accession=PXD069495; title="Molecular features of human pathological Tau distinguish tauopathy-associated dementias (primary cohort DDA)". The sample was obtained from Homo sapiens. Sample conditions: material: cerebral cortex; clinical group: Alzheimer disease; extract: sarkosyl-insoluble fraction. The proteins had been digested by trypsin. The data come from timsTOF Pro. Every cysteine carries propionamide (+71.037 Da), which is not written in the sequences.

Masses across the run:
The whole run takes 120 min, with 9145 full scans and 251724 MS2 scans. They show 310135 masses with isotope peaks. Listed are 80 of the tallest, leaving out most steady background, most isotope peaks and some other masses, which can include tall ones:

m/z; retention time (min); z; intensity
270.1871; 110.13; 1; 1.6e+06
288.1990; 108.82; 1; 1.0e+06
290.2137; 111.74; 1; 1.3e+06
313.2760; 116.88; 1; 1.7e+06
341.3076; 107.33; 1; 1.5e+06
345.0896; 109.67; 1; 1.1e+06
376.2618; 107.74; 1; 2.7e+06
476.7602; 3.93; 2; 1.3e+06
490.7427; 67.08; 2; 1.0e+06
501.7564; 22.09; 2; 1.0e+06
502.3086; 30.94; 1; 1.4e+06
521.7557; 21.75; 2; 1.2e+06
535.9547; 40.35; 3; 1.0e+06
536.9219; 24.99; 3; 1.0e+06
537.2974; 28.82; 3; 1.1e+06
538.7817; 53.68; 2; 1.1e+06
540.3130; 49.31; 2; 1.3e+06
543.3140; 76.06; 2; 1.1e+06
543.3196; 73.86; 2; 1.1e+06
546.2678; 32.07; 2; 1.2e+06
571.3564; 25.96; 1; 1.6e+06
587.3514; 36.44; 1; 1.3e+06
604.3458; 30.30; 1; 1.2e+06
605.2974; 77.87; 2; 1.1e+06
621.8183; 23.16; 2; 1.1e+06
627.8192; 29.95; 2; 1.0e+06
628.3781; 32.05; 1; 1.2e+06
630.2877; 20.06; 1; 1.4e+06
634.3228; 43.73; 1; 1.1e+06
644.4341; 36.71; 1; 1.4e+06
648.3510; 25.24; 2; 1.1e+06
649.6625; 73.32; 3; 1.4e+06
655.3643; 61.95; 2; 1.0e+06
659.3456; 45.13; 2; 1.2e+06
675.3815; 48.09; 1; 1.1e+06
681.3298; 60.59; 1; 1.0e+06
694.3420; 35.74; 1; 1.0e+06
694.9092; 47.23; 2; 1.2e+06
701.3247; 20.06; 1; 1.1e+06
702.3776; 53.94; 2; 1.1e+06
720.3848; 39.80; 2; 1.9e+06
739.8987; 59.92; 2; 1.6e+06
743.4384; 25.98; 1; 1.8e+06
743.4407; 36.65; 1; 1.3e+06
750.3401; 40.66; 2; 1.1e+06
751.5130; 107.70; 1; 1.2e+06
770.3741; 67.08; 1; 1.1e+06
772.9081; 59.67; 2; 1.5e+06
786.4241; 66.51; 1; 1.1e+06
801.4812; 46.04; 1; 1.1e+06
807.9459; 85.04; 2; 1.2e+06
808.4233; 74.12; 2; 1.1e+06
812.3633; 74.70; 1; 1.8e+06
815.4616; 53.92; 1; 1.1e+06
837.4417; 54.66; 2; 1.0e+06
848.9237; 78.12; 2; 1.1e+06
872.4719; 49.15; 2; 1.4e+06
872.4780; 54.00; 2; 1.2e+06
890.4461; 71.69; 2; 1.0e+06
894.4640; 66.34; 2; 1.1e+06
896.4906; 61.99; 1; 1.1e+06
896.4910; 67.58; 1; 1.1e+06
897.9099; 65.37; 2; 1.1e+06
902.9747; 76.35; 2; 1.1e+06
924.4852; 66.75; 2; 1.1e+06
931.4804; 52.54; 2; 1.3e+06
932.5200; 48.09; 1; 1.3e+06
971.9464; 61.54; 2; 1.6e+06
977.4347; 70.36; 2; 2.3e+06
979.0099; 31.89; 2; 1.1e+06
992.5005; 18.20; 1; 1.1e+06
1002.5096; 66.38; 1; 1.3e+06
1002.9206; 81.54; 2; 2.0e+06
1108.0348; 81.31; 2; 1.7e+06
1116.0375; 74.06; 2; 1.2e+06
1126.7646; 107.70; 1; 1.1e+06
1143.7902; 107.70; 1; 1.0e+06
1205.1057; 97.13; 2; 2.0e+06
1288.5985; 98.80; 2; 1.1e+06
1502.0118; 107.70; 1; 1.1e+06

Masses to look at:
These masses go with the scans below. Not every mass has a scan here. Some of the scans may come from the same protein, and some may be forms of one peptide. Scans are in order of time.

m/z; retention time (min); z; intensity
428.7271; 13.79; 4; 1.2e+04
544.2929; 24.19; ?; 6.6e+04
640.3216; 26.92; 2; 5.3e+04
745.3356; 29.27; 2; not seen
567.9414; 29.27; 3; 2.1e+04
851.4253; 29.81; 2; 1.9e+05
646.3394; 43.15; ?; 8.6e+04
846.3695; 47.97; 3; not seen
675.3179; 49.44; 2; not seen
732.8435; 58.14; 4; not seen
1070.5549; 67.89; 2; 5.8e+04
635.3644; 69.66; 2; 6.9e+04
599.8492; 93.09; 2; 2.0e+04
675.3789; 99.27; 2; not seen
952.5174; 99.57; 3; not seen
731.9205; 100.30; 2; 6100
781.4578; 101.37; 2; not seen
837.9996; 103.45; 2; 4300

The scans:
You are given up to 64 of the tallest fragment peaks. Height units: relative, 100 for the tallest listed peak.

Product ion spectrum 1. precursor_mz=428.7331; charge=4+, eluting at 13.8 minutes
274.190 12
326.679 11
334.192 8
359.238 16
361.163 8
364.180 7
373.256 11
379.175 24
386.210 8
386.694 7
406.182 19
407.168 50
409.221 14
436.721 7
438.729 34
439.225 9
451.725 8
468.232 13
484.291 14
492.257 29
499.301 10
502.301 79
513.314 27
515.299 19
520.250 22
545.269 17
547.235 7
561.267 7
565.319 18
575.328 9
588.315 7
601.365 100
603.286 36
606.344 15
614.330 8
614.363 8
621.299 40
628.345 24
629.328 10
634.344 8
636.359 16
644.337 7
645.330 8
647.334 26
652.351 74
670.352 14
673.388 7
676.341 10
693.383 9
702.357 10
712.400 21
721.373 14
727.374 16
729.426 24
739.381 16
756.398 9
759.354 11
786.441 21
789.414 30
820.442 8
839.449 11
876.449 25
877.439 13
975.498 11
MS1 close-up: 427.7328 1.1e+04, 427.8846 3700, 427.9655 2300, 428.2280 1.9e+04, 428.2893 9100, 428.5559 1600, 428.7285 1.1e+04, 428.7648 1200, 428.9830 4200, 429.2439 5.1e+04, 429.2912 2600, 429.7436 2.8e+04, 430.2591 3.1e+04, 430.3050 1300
First choice: QGTHITVVSHSRPVGH
Assignment confidence: fairly confident, 90%
From: Pyruvate dehydrogenase E1 component subunit beta, mitochondrial (PDHB, P11177)
Peak labels: 409.22 is y4, 565.32 is y5, 652.35 is y6, 326.68 is y6^2, 789.41 is y7, 876.45 is y8, 438.73 is y8^2, 975.50 is y9, 588.32 is y11^2, 634.34 is y6-H2O, 386.21 is y7-H2O^2, 386.69 is y7-NH3^2, 636.36 is y12-NH3^2, 406.18 is b4-H2O, 407.17 is b4-NH3, 520.25 is b5-NH3, 621.30 is b6-NH3, 468.23 is internal SHSR

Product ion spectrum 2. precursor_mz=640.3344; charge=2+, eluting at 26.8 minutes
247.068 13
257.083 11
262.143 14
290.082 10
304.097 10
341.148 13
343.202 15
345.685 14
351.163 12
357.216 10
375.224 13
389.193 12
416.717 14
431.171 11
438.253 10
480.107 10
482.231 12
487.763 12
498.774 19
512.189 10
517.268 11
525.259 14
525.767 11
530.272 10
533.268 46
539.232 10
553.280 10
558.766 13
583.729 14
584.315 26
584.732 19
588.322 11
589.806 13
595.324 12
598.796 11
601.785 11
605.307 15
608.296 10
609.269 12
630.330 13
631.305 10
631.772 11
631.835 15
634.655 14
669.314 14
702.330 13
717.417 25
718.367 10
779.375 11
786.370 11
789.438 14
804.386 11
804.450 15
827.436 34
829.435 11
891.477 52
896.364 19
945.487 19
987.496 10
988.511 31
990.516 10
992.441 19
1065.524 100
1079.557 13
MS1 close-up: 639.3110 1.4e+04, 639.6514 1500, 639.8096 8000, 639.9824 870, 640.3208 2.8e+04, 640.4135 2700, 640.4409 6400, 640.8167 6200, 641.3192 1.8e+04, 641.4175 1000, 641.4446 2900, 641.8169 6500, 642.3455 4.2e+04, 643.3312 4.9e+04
First choice: TICSSVDKLDK
Assignment confidence: confident, 99%
From: Histidine--tRNA ligase, cytoplasmic (HARS1, P12081)
Peak labels: 262.14 is y2, 375.22 is y3, 717.42 is y6, 804.45 is y7, 891.48 is y8, 1065.52 is y9, 533.27 is y9^2, 589.81 is y10^2, 357.22 is y3-H2O, 558.77 is b10-NH3^2

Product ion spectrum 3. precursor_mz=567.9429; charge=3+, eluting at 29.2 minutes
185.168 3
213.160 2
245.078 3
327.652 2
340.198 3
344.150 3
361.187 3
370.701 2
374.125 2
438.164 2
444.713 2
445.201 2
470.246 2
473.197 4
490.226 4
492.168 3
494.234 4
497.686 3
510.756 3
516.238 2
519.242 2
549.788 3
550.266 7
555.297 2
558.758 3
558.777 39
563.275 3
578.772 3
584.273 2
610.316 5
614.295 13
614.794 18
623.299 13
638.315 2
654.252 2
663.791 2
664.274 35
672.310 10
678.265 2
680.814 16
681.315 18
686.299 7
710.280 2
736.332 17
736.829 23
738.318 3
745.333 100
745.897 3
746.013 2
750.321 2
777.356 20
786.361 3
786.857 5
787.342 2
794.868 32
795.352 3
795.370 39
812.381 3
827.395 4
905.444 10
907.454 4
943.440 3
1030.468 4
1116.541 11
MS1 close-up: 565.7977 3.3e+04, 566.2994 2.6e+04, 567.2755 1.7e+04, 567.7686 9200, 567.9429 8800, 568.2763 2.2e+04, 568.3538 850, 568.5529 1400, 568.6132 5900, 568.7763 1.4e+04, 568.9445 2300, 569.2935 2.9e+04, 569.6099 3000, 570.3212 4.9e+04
First choice: IVEDEPNKICEADR
Assignment confidence: confident, 99%
From: Exportin-2 (CSE1L, P55060)
Peak labels: 361.19 is y3, 490.23 is y4, 664.27 is y5, 777.36 is y6, 905.44 is y7, 1116.54 is y9, 558.78 is y9^2, 623.30 is y10^2, 680.81 is y11^2, 745.33 is y12^2, 794.87 is y13^2, 213.16 is b2, 473.20 is y4-NH3, 444.71 is y7-NH3^2, 550.27 is y9-NH3^2, 614.30 is y10-H2O^2, 736.33 is y12-H2O^2, 786.36 is y13-NH3^2, 907.45 is b8-H2O, 245.08 is internal ED, 340.20 is internal PNK, 614.79 is y10-H2O^2 isotope, 681.32 is y11^2 isotope, 736.83 is y12-H2O^2 isotope, 786.86 is y13-NH3^2 isotope, 795.37 is y13^2 isotope

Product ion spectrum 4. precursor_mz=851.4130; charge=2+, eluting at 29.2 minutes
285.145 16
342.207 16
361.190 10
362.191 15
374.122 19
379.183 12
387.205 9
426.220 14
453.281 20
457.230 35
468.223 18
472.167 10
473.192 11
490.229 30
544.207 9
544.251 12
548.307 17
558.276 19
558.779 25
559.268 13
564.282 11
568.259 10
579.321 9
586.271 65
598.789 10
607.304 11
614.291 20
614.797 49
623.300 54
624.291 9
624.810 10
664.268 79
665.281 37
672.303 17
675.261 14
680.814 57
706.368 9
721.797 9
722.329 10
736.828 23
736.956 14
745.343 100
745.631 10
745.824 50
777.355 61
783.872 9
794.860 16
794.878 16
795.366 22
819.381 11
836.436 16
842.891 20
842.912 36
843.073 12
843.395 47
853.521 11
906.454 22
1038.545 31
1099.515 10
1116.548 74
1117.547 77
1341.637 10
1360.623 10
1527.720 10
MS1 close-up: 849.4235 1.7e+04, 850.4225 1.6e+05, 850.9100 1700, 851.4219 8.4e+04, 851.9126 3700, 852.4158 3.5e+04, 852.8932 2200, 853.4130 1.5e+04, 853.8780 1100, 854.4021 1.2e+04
Same neutral mass as scan 3, at another charge and at about the same time. Shared peaks include scan 3's y5, y6, y9, y9^2, y10^2, y11^2, y12^2 and y13^2.
First choice: IVEDEPNKICEADR
Assignment confidence: confident, 99%
From: Exportin-2 (CSE1L, P55060)
Peak labels: 361.19 is y3, 490.23 is y4, 664.27 is y5, 777.36 is y6, 1116.55 is y9, 558.78 is y9^2, 623.30 is y10^2, 1360.62 is y11, 680.81 is y11^2, 745.34 is y12^2, 794.86 is y13^2, 342.21 is b3, 457.23 is b4, 586.27 is b5, 1038.55 is b9, 1341.64 is b11, 1527.72 is b13, 473.19 is y4-NH3, 1099.52 is y9-NH3, 614.29 is y10-H2O^2, 614.80 is y10-NH3^2, 672.30 is y11-NH3^2, 736.83 is y12-NH3^2, 568.26 is b5-H2O, 558.28 is a5, 842.89 is parent-NH3^2, 374.12 is internal EDE, 453.28 is internal PNKI, 795.37 is y13^2 isotope, 1117.55 is y9 isotope

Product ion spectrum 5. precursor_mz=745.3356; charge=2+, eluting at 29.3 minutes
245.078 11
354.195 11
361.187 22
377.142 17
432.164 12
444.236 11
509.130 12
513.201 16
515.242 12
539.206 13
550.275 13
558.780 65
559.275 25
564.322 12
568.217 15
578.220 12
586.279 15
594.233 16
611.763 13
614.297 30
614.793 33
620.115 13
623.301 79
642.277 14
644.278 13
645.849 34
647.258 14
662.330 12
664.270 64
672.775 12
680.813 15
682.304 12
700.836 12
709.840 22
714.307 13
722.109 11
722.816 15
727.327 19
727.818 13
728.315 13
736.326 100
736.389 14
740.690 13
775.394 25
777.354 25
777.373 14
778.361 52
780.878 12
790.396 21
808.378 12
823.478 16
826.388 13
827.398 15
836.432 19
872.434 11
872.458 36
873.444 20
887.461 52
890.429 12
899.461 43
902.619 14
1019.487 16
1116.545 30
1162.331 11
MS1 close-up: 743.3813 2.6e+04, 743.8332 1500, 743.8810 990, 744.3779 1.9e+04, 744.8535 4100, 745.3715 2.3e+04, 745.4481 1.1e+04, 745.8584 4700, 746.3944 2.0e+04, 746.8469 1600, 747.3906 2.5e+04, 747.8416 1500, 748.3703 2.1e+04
Against scan 3, this peptide measures about 212.15 Da lighter. The peaks in common include scan 3's y3, y5, y6, y9, y9^2, y10^2 and y11^2.
First choice: EDEPNKICEADR
Assignment confidence: confident, 99%
From: Exportin-2 (CSE1L, P55060)
Peak labels: 361.19 is y3, 664.27 is y5, 777.35 is y6, 1019.49 is y8, 1116.55 is y9, 558.78 is y9^2, 623.30 is y10^2, 680.81 is y11^2, 245.08 is b2, 826.39 is b7, 550.28 is y9-NH3^2, 614.30 is y10-H2O^2, 614.79 is y10-NH3^2, 808.38 is b7-H2O, 736.33 is parent-H2O^2

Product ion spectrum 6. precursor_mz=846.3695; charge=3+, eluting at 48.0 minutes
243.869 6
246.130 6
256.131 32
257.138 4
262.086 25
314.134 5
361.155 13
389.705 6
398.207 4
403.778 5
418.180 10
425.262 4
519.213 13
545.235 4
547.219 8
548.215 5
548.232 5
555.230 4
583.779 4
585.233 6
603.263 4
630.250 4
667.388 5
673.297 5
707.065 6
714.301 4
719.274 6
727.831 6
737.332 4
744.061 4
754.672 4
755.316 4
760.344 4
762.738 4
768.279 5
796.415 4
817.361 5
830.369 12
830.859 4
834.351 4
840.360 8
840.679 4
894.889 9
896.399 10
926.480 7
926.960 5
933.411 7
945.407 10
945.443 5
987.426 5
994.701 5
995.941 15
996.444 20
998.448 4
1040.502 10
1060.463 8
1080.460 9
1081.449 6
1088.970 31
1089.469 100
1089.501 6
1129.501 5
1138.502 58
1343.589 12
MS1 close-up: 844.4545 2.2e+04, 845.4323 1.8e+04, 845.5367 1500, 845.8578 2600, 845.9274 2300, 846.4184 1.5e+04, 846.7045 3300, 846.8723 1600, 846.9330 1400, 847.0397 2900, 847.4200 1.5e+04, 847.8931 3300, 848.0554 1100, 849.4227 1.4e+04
First choice: SCVGETTESTQCEDEELEHLR
Assignment confidence: confident, 99%
From: Complement component C7 (C7, P10643)
Peak labels: 425.26 is y3, 667.39 is y5, 1040.50 is y8, 1343.59 is y10, 830.37 is y13^2, 894.89 is y14^2, 945.41 is y15^2, 995.94 is y16^2, 1060.46 is y17^2, 1088.97 is y18^2, 1138.50 is y19^2, 262.09 is b2, 361.16 is b3, 418.18 is b4, 547.22 is b5, 987.43 is y16-NH3^2, 1080.46 is y18-NH3^2, 1129.50 is y19-H2O^2, 630.25 is b6-H2O, 840.36 is parent-H2O^3, 996.44 is y16^2 isotope

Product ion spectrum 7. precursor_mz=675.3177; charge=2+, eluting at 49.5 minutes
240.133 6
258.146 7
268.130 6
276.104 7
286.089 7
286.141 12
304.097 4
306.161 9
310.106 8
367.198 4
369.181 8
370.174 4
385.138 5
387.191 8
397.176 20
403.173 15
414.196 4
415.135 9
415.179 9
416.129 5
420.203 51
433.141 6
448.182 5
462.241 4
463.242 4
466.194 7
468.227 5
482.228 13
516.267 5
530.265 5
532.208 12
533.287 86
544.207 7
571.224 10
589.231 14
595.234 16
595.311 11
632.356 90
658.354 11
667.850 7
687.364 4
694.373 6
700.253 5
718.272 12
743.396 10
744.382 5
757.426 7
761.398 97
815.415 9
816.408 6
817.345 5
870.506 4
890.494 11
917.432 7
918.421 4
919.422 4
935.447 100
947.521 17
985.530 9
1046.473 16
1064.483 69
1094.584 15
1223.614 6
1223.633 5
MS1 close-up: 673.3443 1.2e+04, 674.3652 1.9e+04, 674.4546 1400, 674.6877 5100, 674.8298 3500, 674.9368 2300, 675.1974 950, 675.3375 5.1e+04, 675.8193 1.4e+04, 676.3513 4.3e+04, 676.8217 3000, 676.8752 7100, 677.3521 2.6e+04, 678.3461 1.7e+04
First choice: EGVECEVINMR
Assignment confidence: confident, 99%
From: Pyruvate dehydrogenase E1 component subunit beta, mitochondrial (PDHB, P11177)
Peak labels: 306.16 is y2, 420.20 is y3, 533.29 is y4, 632.36 is y5, 761.40 is y6, 935.45 is y7, 468.23 is y7^2, 1064.48 is y8, 286.14 is b3, 415.18 is b4, 589.23 is b5, 718.27 is b6, 817.35 is b7, 403.17 is y3-NH3, 516.27 is y4-NH3, 743.40 is y6-H2O, 744.38 is y6-NH3, 917.43 is y7-H2O, 918.42 is y7-NH3, 1046.47 is y8-H2O, 268.13 is b3-H2O, 397.18 is b4-H2O, 571.22 is b5-H2O, 258.15 is a3, 387.19 is a4, 276.10 is internal EC-CO, 286.09 is internal EC-H2O, 304.10 is internal EC, 433.14 is internal ECE, 532.21 is internal VECE, 919.42 is y7-NH3 isotope

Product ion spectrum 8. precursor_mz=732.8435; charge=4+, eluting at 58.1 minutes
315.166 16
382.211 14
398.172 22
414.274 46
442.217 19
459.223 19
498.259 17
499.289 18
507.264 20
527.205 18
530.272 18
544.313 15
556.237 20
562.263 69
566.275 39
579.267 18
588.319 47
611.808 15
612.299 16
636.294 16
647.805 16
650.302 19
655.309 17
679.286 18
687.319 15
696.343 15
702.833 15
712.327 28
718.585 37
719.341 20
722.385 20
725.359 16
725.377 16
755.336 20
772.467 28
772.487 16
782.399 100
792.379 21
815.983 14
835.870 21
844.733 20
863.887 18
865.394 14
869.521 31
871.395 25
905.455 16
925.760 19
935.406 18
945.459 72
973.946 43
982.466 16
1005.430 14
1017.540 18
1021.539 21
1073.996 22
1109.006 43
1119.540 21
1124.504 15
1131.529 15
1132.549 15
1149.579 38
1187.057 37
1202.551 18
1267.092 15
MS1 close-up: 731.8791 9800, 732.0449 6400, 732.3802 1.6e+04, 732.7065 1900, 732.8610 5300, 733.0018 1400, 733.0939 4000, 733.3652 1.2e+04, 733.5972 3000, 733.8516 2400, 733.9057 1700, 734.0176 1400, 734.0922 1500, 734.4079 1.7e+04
First choice: GPN[Deamidated]GASAGVAAQHSQCFAAWYGHCPGLK
Assignment confidence: leaning, 80%
From: Pyruvate dehydrogenase E1 component subunit beta, mitochondrial (PDHB, P11177), if the peptide is right
Peak labels: 414.27 is y4, 588.32 is y5, 725.38 is y6, 782.40 is y7, 945.46 is y8, 566.28 is y9^2, 973.95 is y16^2, 1109.01 is y19^2, 1187.06 is y21^2, 718.59 is y27^4, 398.17 is b5, 556.24 is b7, 712.33 is b9, 982.47 is b12, 863.89 is b18^2, 315.17 is internal SAGV, 527.21 is internal HSQC

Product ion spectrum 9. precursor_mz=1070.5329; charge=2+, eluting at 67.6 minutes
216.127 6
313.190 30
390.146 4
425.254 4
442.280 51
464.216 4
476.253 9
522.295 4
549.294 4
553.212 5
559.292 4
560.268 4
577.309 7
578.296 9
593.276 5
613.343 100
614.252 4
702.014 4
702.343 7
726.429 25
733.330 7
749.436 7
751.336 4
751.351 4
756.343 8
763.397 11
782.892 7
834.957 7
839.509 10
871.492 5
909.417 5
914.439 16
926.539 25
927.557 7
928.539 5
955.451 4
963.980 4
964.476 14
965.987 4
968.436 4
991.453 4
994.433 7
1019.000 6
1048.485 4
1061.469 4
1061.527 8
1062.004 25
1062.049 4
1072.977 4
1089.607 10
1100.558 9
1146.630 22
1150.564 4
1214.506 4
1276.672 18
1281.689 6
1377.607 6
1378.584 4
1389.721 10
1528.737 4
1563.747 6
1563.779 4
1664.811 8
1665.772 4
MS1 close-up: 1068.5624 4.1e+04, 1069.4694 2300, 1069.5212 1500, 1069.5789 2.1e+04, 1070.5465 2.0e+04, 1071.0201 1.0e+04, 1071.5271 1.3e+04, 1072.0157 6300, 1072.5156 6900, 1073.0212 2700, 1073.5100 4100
First choice: NVVYTCNEGYSLIGNPVAR
Assignment confidence: confident, 99%
From: Complement component C7 (C7, P10643)
Peak labels: 442.28 is y4, 613.34 is y6, 726.43 is y7, 839.51 is y8, 926.54 is y9, 1089.61 is y10, 1146.63 is y11, 1389.72 is y13, 1563.75 is y14, 1664.81 is y15, 914.44 is y16^2, 963.98 is y17^2, 313.19 is b3, 476.25 is b4, 577.31 is b5, 751.35 is b6, 994.43 is b8, 1214.51 is b10, 425.25 is y4-NH3, 955.45 is y17-NH3^2, 559.29 is b5-H2O, 560.27 is b5-NH3, 733.33 is b6-H2O, 1061.53 is parent-H2O^2, 1062.00 is parent-NH3^2, 390.15 is internal TCN, 553.21 is internal YTCN
Probably mixed in: ISGATFSVGSGSVYAYGVM[Oxidation]DR/2 at m/z 1070.50, with 593.28 is y5, 763.40 is b8, 964.48 is b11, 1377.61 is y13

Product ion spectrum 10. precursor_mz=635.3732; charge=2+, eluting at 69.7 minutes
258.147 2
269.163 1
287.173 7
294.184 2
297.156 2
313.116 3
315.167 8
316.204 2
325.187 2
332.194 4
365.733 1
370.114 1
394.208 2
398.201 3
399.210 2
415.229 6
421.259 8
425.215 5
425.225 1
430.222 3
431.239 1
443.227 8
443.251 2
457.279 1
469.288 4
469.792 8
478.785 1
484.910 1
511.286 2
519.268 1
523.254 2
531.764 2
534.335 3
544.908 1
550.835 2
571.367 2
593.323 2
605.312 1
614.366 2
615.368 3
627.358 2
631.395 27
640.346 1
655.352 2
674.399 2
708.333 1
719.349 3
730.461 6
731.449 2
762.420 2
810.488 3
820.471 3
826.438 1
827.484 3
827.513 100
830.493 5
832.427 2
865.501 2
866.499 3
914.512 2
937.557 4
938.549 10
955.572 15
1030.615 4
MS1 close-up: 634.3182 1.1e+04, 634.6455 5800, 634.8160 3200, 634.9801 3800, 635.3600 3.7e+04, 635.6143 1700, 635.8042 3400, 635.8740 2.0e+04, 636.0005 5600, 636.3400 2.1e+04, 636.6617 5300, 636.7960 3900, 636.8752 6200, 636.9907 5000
First choice: SGGLQPVPIVFR
Assignment confidence: confident, 99%
From: Pyruvate dehydrogenase E1 component subunit beta, mitochondrial (PDHB, P11177)
Peak labels: 421.26 is y3, 534.34 is y4, 631.40 is y5, 730.46 is y6, 365.73 is y6^2, 827.51 is y7, 955.57 is y8, 315.17 is b4, 443.23 is b5, 614.37 is y5-NH3, 810.49 is y7-NH3, 938.55 is y8-NH3, 297.16 is b4-H2O, 425.22 is b5-H2O, 523.25 is b6-NH3, 287.17 is a4, 415.23 is a5, 325.19 is internal QPV, 457.28 is internal PIVF

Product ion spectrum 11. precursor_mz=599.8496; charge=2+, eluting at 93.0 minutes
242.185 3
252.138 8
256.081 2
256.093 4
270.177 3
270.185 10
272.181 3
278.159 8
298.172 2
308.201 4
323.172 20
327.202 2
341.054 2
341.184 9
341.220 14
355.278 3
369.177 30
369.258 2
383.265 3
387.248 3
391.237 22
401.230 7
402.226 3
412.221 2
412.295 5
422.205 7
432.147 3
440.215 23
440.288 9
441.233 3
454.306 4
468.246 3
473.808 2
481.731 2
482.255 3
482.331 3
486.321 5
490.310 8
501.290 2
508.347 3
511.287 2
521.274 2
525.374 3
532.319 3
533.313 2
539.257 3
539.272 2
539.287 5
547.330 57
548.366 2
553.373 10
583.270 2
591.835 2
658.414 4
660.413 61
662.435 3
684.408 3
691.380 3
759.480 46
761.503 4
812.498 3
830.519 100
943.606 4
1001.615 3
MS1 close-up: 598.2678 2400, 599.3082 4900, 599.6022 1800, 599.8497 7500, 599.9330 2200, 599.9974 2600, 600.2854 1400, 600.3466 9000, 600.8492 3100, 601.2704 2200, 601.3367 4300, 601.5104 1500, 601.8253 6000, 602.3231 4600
First choice: GPVDAVTGKAKR
Assignment confidence: fairly confident, 90%
From: Plexin-B3 (PLXNB3, Q9ULL4)
Peak labels: 660.41 is y6, 759.48 is y7, 830.52 is y8, 369.18 is b4, 440.22 is b5, 539.29 is b6, 812.50 is y8-H2O, 422.21 is b5-H2O, 521.27 is b6-H2O, 341.18 is a4, 412.22 is a5, 511.29 is a6

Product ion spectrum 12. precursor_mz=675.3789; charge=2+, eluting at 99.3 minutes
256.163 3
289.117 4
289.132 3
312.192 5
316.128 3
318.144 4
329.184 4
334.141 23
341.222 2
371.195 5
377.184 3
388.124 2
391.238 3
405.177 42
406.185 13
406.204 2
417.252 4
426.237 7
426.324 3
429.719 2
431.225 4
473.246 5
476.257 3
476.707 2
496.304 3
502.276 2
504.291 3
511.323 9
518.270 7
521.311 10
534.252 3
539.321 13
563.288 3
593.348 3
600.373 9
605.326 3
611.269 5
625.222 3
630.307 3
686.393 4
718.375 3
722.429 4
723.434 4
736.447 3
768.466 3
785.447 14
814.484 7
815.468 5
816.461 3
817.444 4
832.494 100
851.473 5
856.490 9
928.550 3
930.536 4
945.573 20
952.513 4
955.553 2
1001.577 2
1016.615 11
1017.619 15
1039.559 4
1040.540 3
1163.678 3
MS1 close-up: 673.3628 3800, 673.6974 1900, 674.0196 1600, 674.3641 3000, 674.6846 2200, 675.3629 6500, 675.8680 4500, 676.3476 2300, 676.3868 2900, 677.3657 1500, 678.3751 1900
First choice: DAFALPLTNLFK
Assignment confidence: fairly confident, 90%
From: Exportin-2 (CSE1L, P55060)
Peak labels: 521.31 is y4, 832.49 is y7, 945.57 is y8, 1016.62 is y9, 1163.68 is y10, 334.14 is b3, 405.18 is b4, 518.27 is b5, 504.29 is y4-NH3, 605.33 is y5-NH3, 814.48 is y7-H2O, 815.47 is y7-NH3, 928.55 is y8-NH3, 316.13 is b3-H2O, 1039.56 is b10-NH3, 377.18 is a4, 312.19 is internal PLT, 329.18 is internal LTN, 426.24 is internal PLTN, 539.32 is internal PLTNL

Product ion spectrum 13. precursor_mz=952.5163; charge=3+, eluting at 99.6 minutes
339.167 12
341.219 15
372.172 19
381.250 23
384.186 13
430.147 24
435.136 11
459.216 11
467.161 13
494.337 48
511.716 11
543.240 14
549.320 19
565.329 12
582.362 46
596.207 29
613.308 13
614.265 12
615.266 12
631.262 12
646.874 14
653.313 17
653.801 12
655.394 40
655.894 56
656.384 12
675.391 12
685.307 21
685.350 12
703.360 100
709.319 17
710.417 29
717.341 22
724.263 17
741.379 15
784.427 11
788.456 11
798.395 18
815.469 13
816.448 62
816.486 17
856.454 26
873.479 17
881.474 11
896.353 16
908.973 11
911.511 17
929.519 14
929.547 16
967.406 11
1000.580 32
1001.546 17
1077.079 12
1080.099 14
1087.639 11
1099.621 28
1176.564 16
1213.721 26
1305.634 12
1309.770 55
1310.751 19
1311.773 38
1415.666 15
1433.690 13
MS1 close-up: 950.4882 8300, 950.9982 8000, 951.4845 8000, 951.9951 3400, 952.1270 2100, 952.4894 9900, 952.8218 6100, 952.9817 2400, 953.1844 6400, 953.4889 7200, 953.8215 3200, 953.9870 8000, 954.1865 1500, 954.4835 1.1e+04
First choice: LLNQLQYCEEAGIPLVAIIGEQELK
Assignment confidence: confident, 99%
From: Histidine--tRNA ligase, cytoplasmic (HARS1, P12081)
Peak labels: 703.36 is y6, 816.45 is y7, 929.52 is y8, 1000.58 is y9, 1099.62 is y10, 1309.77 is y12, 655.39 is y12^2, 341.22 is b3, 582.36 is b5, 710.42 is b6, 873.48 is b7, 1176.56 is b9, 1305.63 is b10, 1433.69 is b12, 685.35 is y6-H2O, 911.51 is y8-H2O, 646.87 is y12-NH3^2, 565.33 is b5-NH3, 856.45 is b7-NH3, 1415.67 is b12-H2O, 381.25 is internal GIPL, 467.16 is internal YCE, 494.34 is internal PLVAI, 655.89 is y12^2 isotope

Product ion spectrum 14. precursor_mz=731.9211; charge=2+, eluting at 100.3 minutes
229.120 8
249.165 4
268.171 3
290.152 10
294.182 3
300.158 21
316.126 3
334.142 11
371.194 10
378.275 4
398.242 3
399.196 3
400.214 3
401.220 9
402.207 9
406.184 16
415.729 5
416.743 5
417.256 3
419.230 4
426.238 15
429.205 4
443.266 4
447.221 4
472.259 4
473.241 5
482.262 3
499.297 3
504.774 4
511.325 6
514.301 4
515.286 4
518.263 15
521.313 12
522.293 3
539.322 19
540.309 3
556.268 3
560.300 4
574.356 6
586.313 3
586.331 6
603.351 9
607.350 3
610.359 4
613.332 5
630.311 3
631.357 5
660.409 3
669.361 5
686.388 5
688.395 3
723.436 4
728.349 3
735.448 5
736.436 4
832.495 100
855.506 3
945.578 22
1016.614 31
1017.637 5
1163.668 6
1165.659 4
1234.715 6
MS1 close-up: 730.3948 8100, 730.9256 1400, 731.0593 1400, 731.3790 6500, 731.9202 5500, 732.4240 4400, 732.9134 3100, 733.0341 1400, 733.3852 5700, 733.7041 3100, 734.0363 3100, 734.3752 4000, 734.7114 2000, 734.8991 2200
Against scan 12, this peptide measures about 113.08 Da heavier. Shared peaks include scan 12's y4, y7, y8, y9 and y10. Shifted by that mass: that scan's b3 to 447.22 (b4 here), b4 to 518.26 (b5 here), b5 to 631.36 (b6 here).
First choice: LDAFALPLTNLFK
Assignment confidence: confident, 99%
From: Exportin-2 (CSE1L, P55060)
Peak labels: 294.18 is y2, 521.31 is y4, 735.45 is y6, 832.50 is y7, 416.74 is y7^2, 945.58 is y8, 1016.61 is y9, 1163.67 is y10, 1234.72 is y11, 229.12 is b2, 300.16 is b3, 447.22 is b4, 518.26 is b5, 631.36 is b6, 429.21 is b4-H2O, 613.33 is b6-H2O, 419.23 is a4, 603.35 is a6, 290.15 is internal AFA, 334.14 is internal DAF, 426.24 is internal PLTN, 539.32 is internal PLTNL, 686.39 is internal PLTNLF

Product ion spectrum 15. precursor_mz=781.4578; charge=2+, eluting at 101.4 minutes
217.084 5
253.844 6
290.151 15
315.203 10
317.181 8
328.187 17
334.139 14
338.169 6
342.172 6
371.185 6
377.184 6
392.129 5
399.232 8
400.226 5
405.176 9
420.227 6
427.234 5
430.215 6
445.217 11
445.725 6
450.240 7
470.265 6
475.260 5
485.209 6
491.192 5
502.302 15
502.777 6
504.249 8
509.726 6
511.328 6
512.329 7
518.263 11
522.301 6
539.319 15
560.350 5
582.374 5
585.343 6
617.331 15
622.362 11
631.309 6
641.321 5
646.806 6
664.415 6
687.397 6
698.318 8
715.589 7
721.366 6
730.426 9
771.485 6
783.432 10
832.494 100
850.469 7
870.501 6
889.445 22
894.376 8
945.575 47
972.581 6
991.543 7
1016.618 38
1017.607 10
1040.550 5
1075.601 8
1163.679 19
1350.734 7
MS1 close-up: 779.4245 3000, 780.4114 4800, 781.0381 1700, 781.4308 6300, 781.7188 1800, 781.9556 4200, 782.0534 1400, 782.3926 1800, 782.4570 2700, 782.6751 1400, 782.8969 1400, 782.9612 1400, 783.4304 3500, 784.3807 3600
Compared with scan 14, this peptide measures about 99.07 Da heavier. Shared peaks include scan 14's y7, y8, y9 and y10. Moved by the same mass: that scan's b2 to 328.19 (b3 here), b3 to 399.23 (b4 here), b5 to 617.33 (b6 here), b6 to 730.43 (b7 here).
First choice: VLDAFALPLTNLFK
Assignment confidence: fairly confident, 90%
From: Exportin-2 (CSE1L, P55060)
Peak labels: 622.36 is y5, 832.49 is y7, 945.58 is y8, 1016.62 is y9, 1163.68 is y10, 328.19 is b3, 399.23 is b4, 617.33 is b6, 730.43 is b7, 290.15 is internal AFA, 334.14 is internal DAF, 405.18 is internal DAFA, 539.32 is internal PLTNL

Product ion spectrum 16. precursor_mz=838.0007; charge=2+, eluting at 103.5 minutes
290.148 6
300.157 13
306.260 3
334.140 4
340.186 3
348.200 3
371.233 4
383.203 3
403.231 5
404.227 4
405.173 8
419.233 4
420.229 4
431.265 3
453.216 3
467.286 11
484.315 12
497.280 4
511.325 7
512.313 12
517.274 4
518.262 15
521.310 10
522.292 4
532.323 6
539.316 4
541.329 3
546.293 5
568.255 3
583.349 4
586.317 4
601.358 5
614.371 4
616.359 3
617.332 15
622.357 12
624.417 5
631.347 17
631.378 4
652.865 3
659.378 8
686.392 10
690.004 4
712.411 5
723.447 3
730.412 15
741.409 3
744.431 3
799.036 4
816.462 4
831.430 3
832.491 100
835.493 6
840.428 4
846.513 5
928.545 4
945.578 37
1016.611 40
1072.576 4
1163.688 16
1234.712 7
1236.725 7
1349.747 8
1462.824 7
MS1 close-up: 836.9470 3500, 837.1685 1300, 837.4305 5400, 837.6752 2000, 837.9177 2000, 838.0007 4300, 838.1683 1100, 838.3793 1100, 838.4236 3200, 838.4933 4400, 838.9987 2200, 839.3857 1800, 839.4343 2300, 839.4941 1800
Compared with scan 15, the neutral mass is about 113.09 Da heavier. Shared peaks include scan 15's y5, y7, y8, y9 and y10. Shifted by that mass: scan 15's b4 to 512.31 (b5 here), b6 to 730.41 (b7 here).
First choice: LVLDAFALPLTNLFK
Assignment confidence: confident, 99%
From: Exportin-2 (CSE1L, P55060)
Peak labels: 521.31 is y4, 622.36 is y5, 832.49 is y7, 945.58 is y8, 1016.61 is y9, 1163.69 is y10, 1234.71 is y11, 1349.75 is y12, 1462.82 is y13, 512.31 is b5, 659.38 is b6, 730.41 is b7, 928.55 is y8-NH3, 712.41 is b7-H2O, 484.32 is a5, 631.38 is a6, 290.15 is internal AFA, 300.16 is internal LDA, 334.14 is internal DAF, 539.32 is internal PLTNL, 686.39 is internal PLTNLF

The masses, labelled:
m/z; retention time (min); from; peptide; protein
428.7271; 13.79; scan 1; QGTHITVVSHSRPVGH; PDHB
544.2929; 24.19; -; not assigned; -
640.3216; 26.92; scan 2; TICSSVDKLDK; HARS1
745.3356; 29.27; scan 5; EDEPNKICEADR; CSE1L
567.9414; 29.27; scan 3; IVEDEPNKICEADR; CSE1L
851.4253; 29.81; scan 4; IVEDEPNKICEADR; CSE1L
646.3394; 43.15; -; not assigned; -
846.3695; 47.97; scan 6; SCVGETTESTQCEDEELEHLR; C7
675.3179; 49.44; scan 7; EGVECEVINMR; PDHB
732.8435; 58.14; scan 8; GPN[Deamidated]GASAGVAAQHSQCFAAWYGHCPGLK (uncertain); PDHB, if the peptide is right
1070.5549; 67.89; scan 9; NVVYTCNEGYSLIGNPVAR; C7
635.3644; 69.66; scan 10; SGGLQPVPIVFR; PDHB
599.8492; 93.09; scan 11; GPVDAVTGKAKR; PLXNB3
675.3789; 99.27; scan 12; DAFALPLTNLFK; CSE1L
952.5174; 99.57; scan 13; LLNQLQYCEEAGIPLVAIIGEQELK; HARS1
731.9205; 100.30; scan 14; LDAFALPLTNLFK; CSE1L
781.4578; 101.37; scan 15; VLDAFALPLTNLFK; CSE1L
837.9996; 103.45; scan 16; LVLDAFALPLTNLFK; CSE1L

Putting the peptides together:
- Scans 1, 7 and 10: 3 peptides of Pyruvate dehydrogenase E1 component subunit beta, mitochondrial (PDHB, P11177). These scans cover residues 134-145, 233-248 and 259-269 of its 359 residues. Scan 8 may belong here too.
- Scans 2 and 13: 2 peptides of Histidine--tRNA ligase, cytoplasmic (HARS1, P12081). These scans cover residues 233-243 and 448-472 of its 509 residues.
- Scans 3, 4, 5, 12, 14, 15 and 16: 6 peptides of Exportin-2 (CSE1L, P55060). These scans cover residues 76-89 and 175-189 of its 971 residues.
- Scans 6 and 9: 2 peptides of Complement component C7 (C7, P10643). These scans cover residues 534-554 and 594-612 of its 843 residues.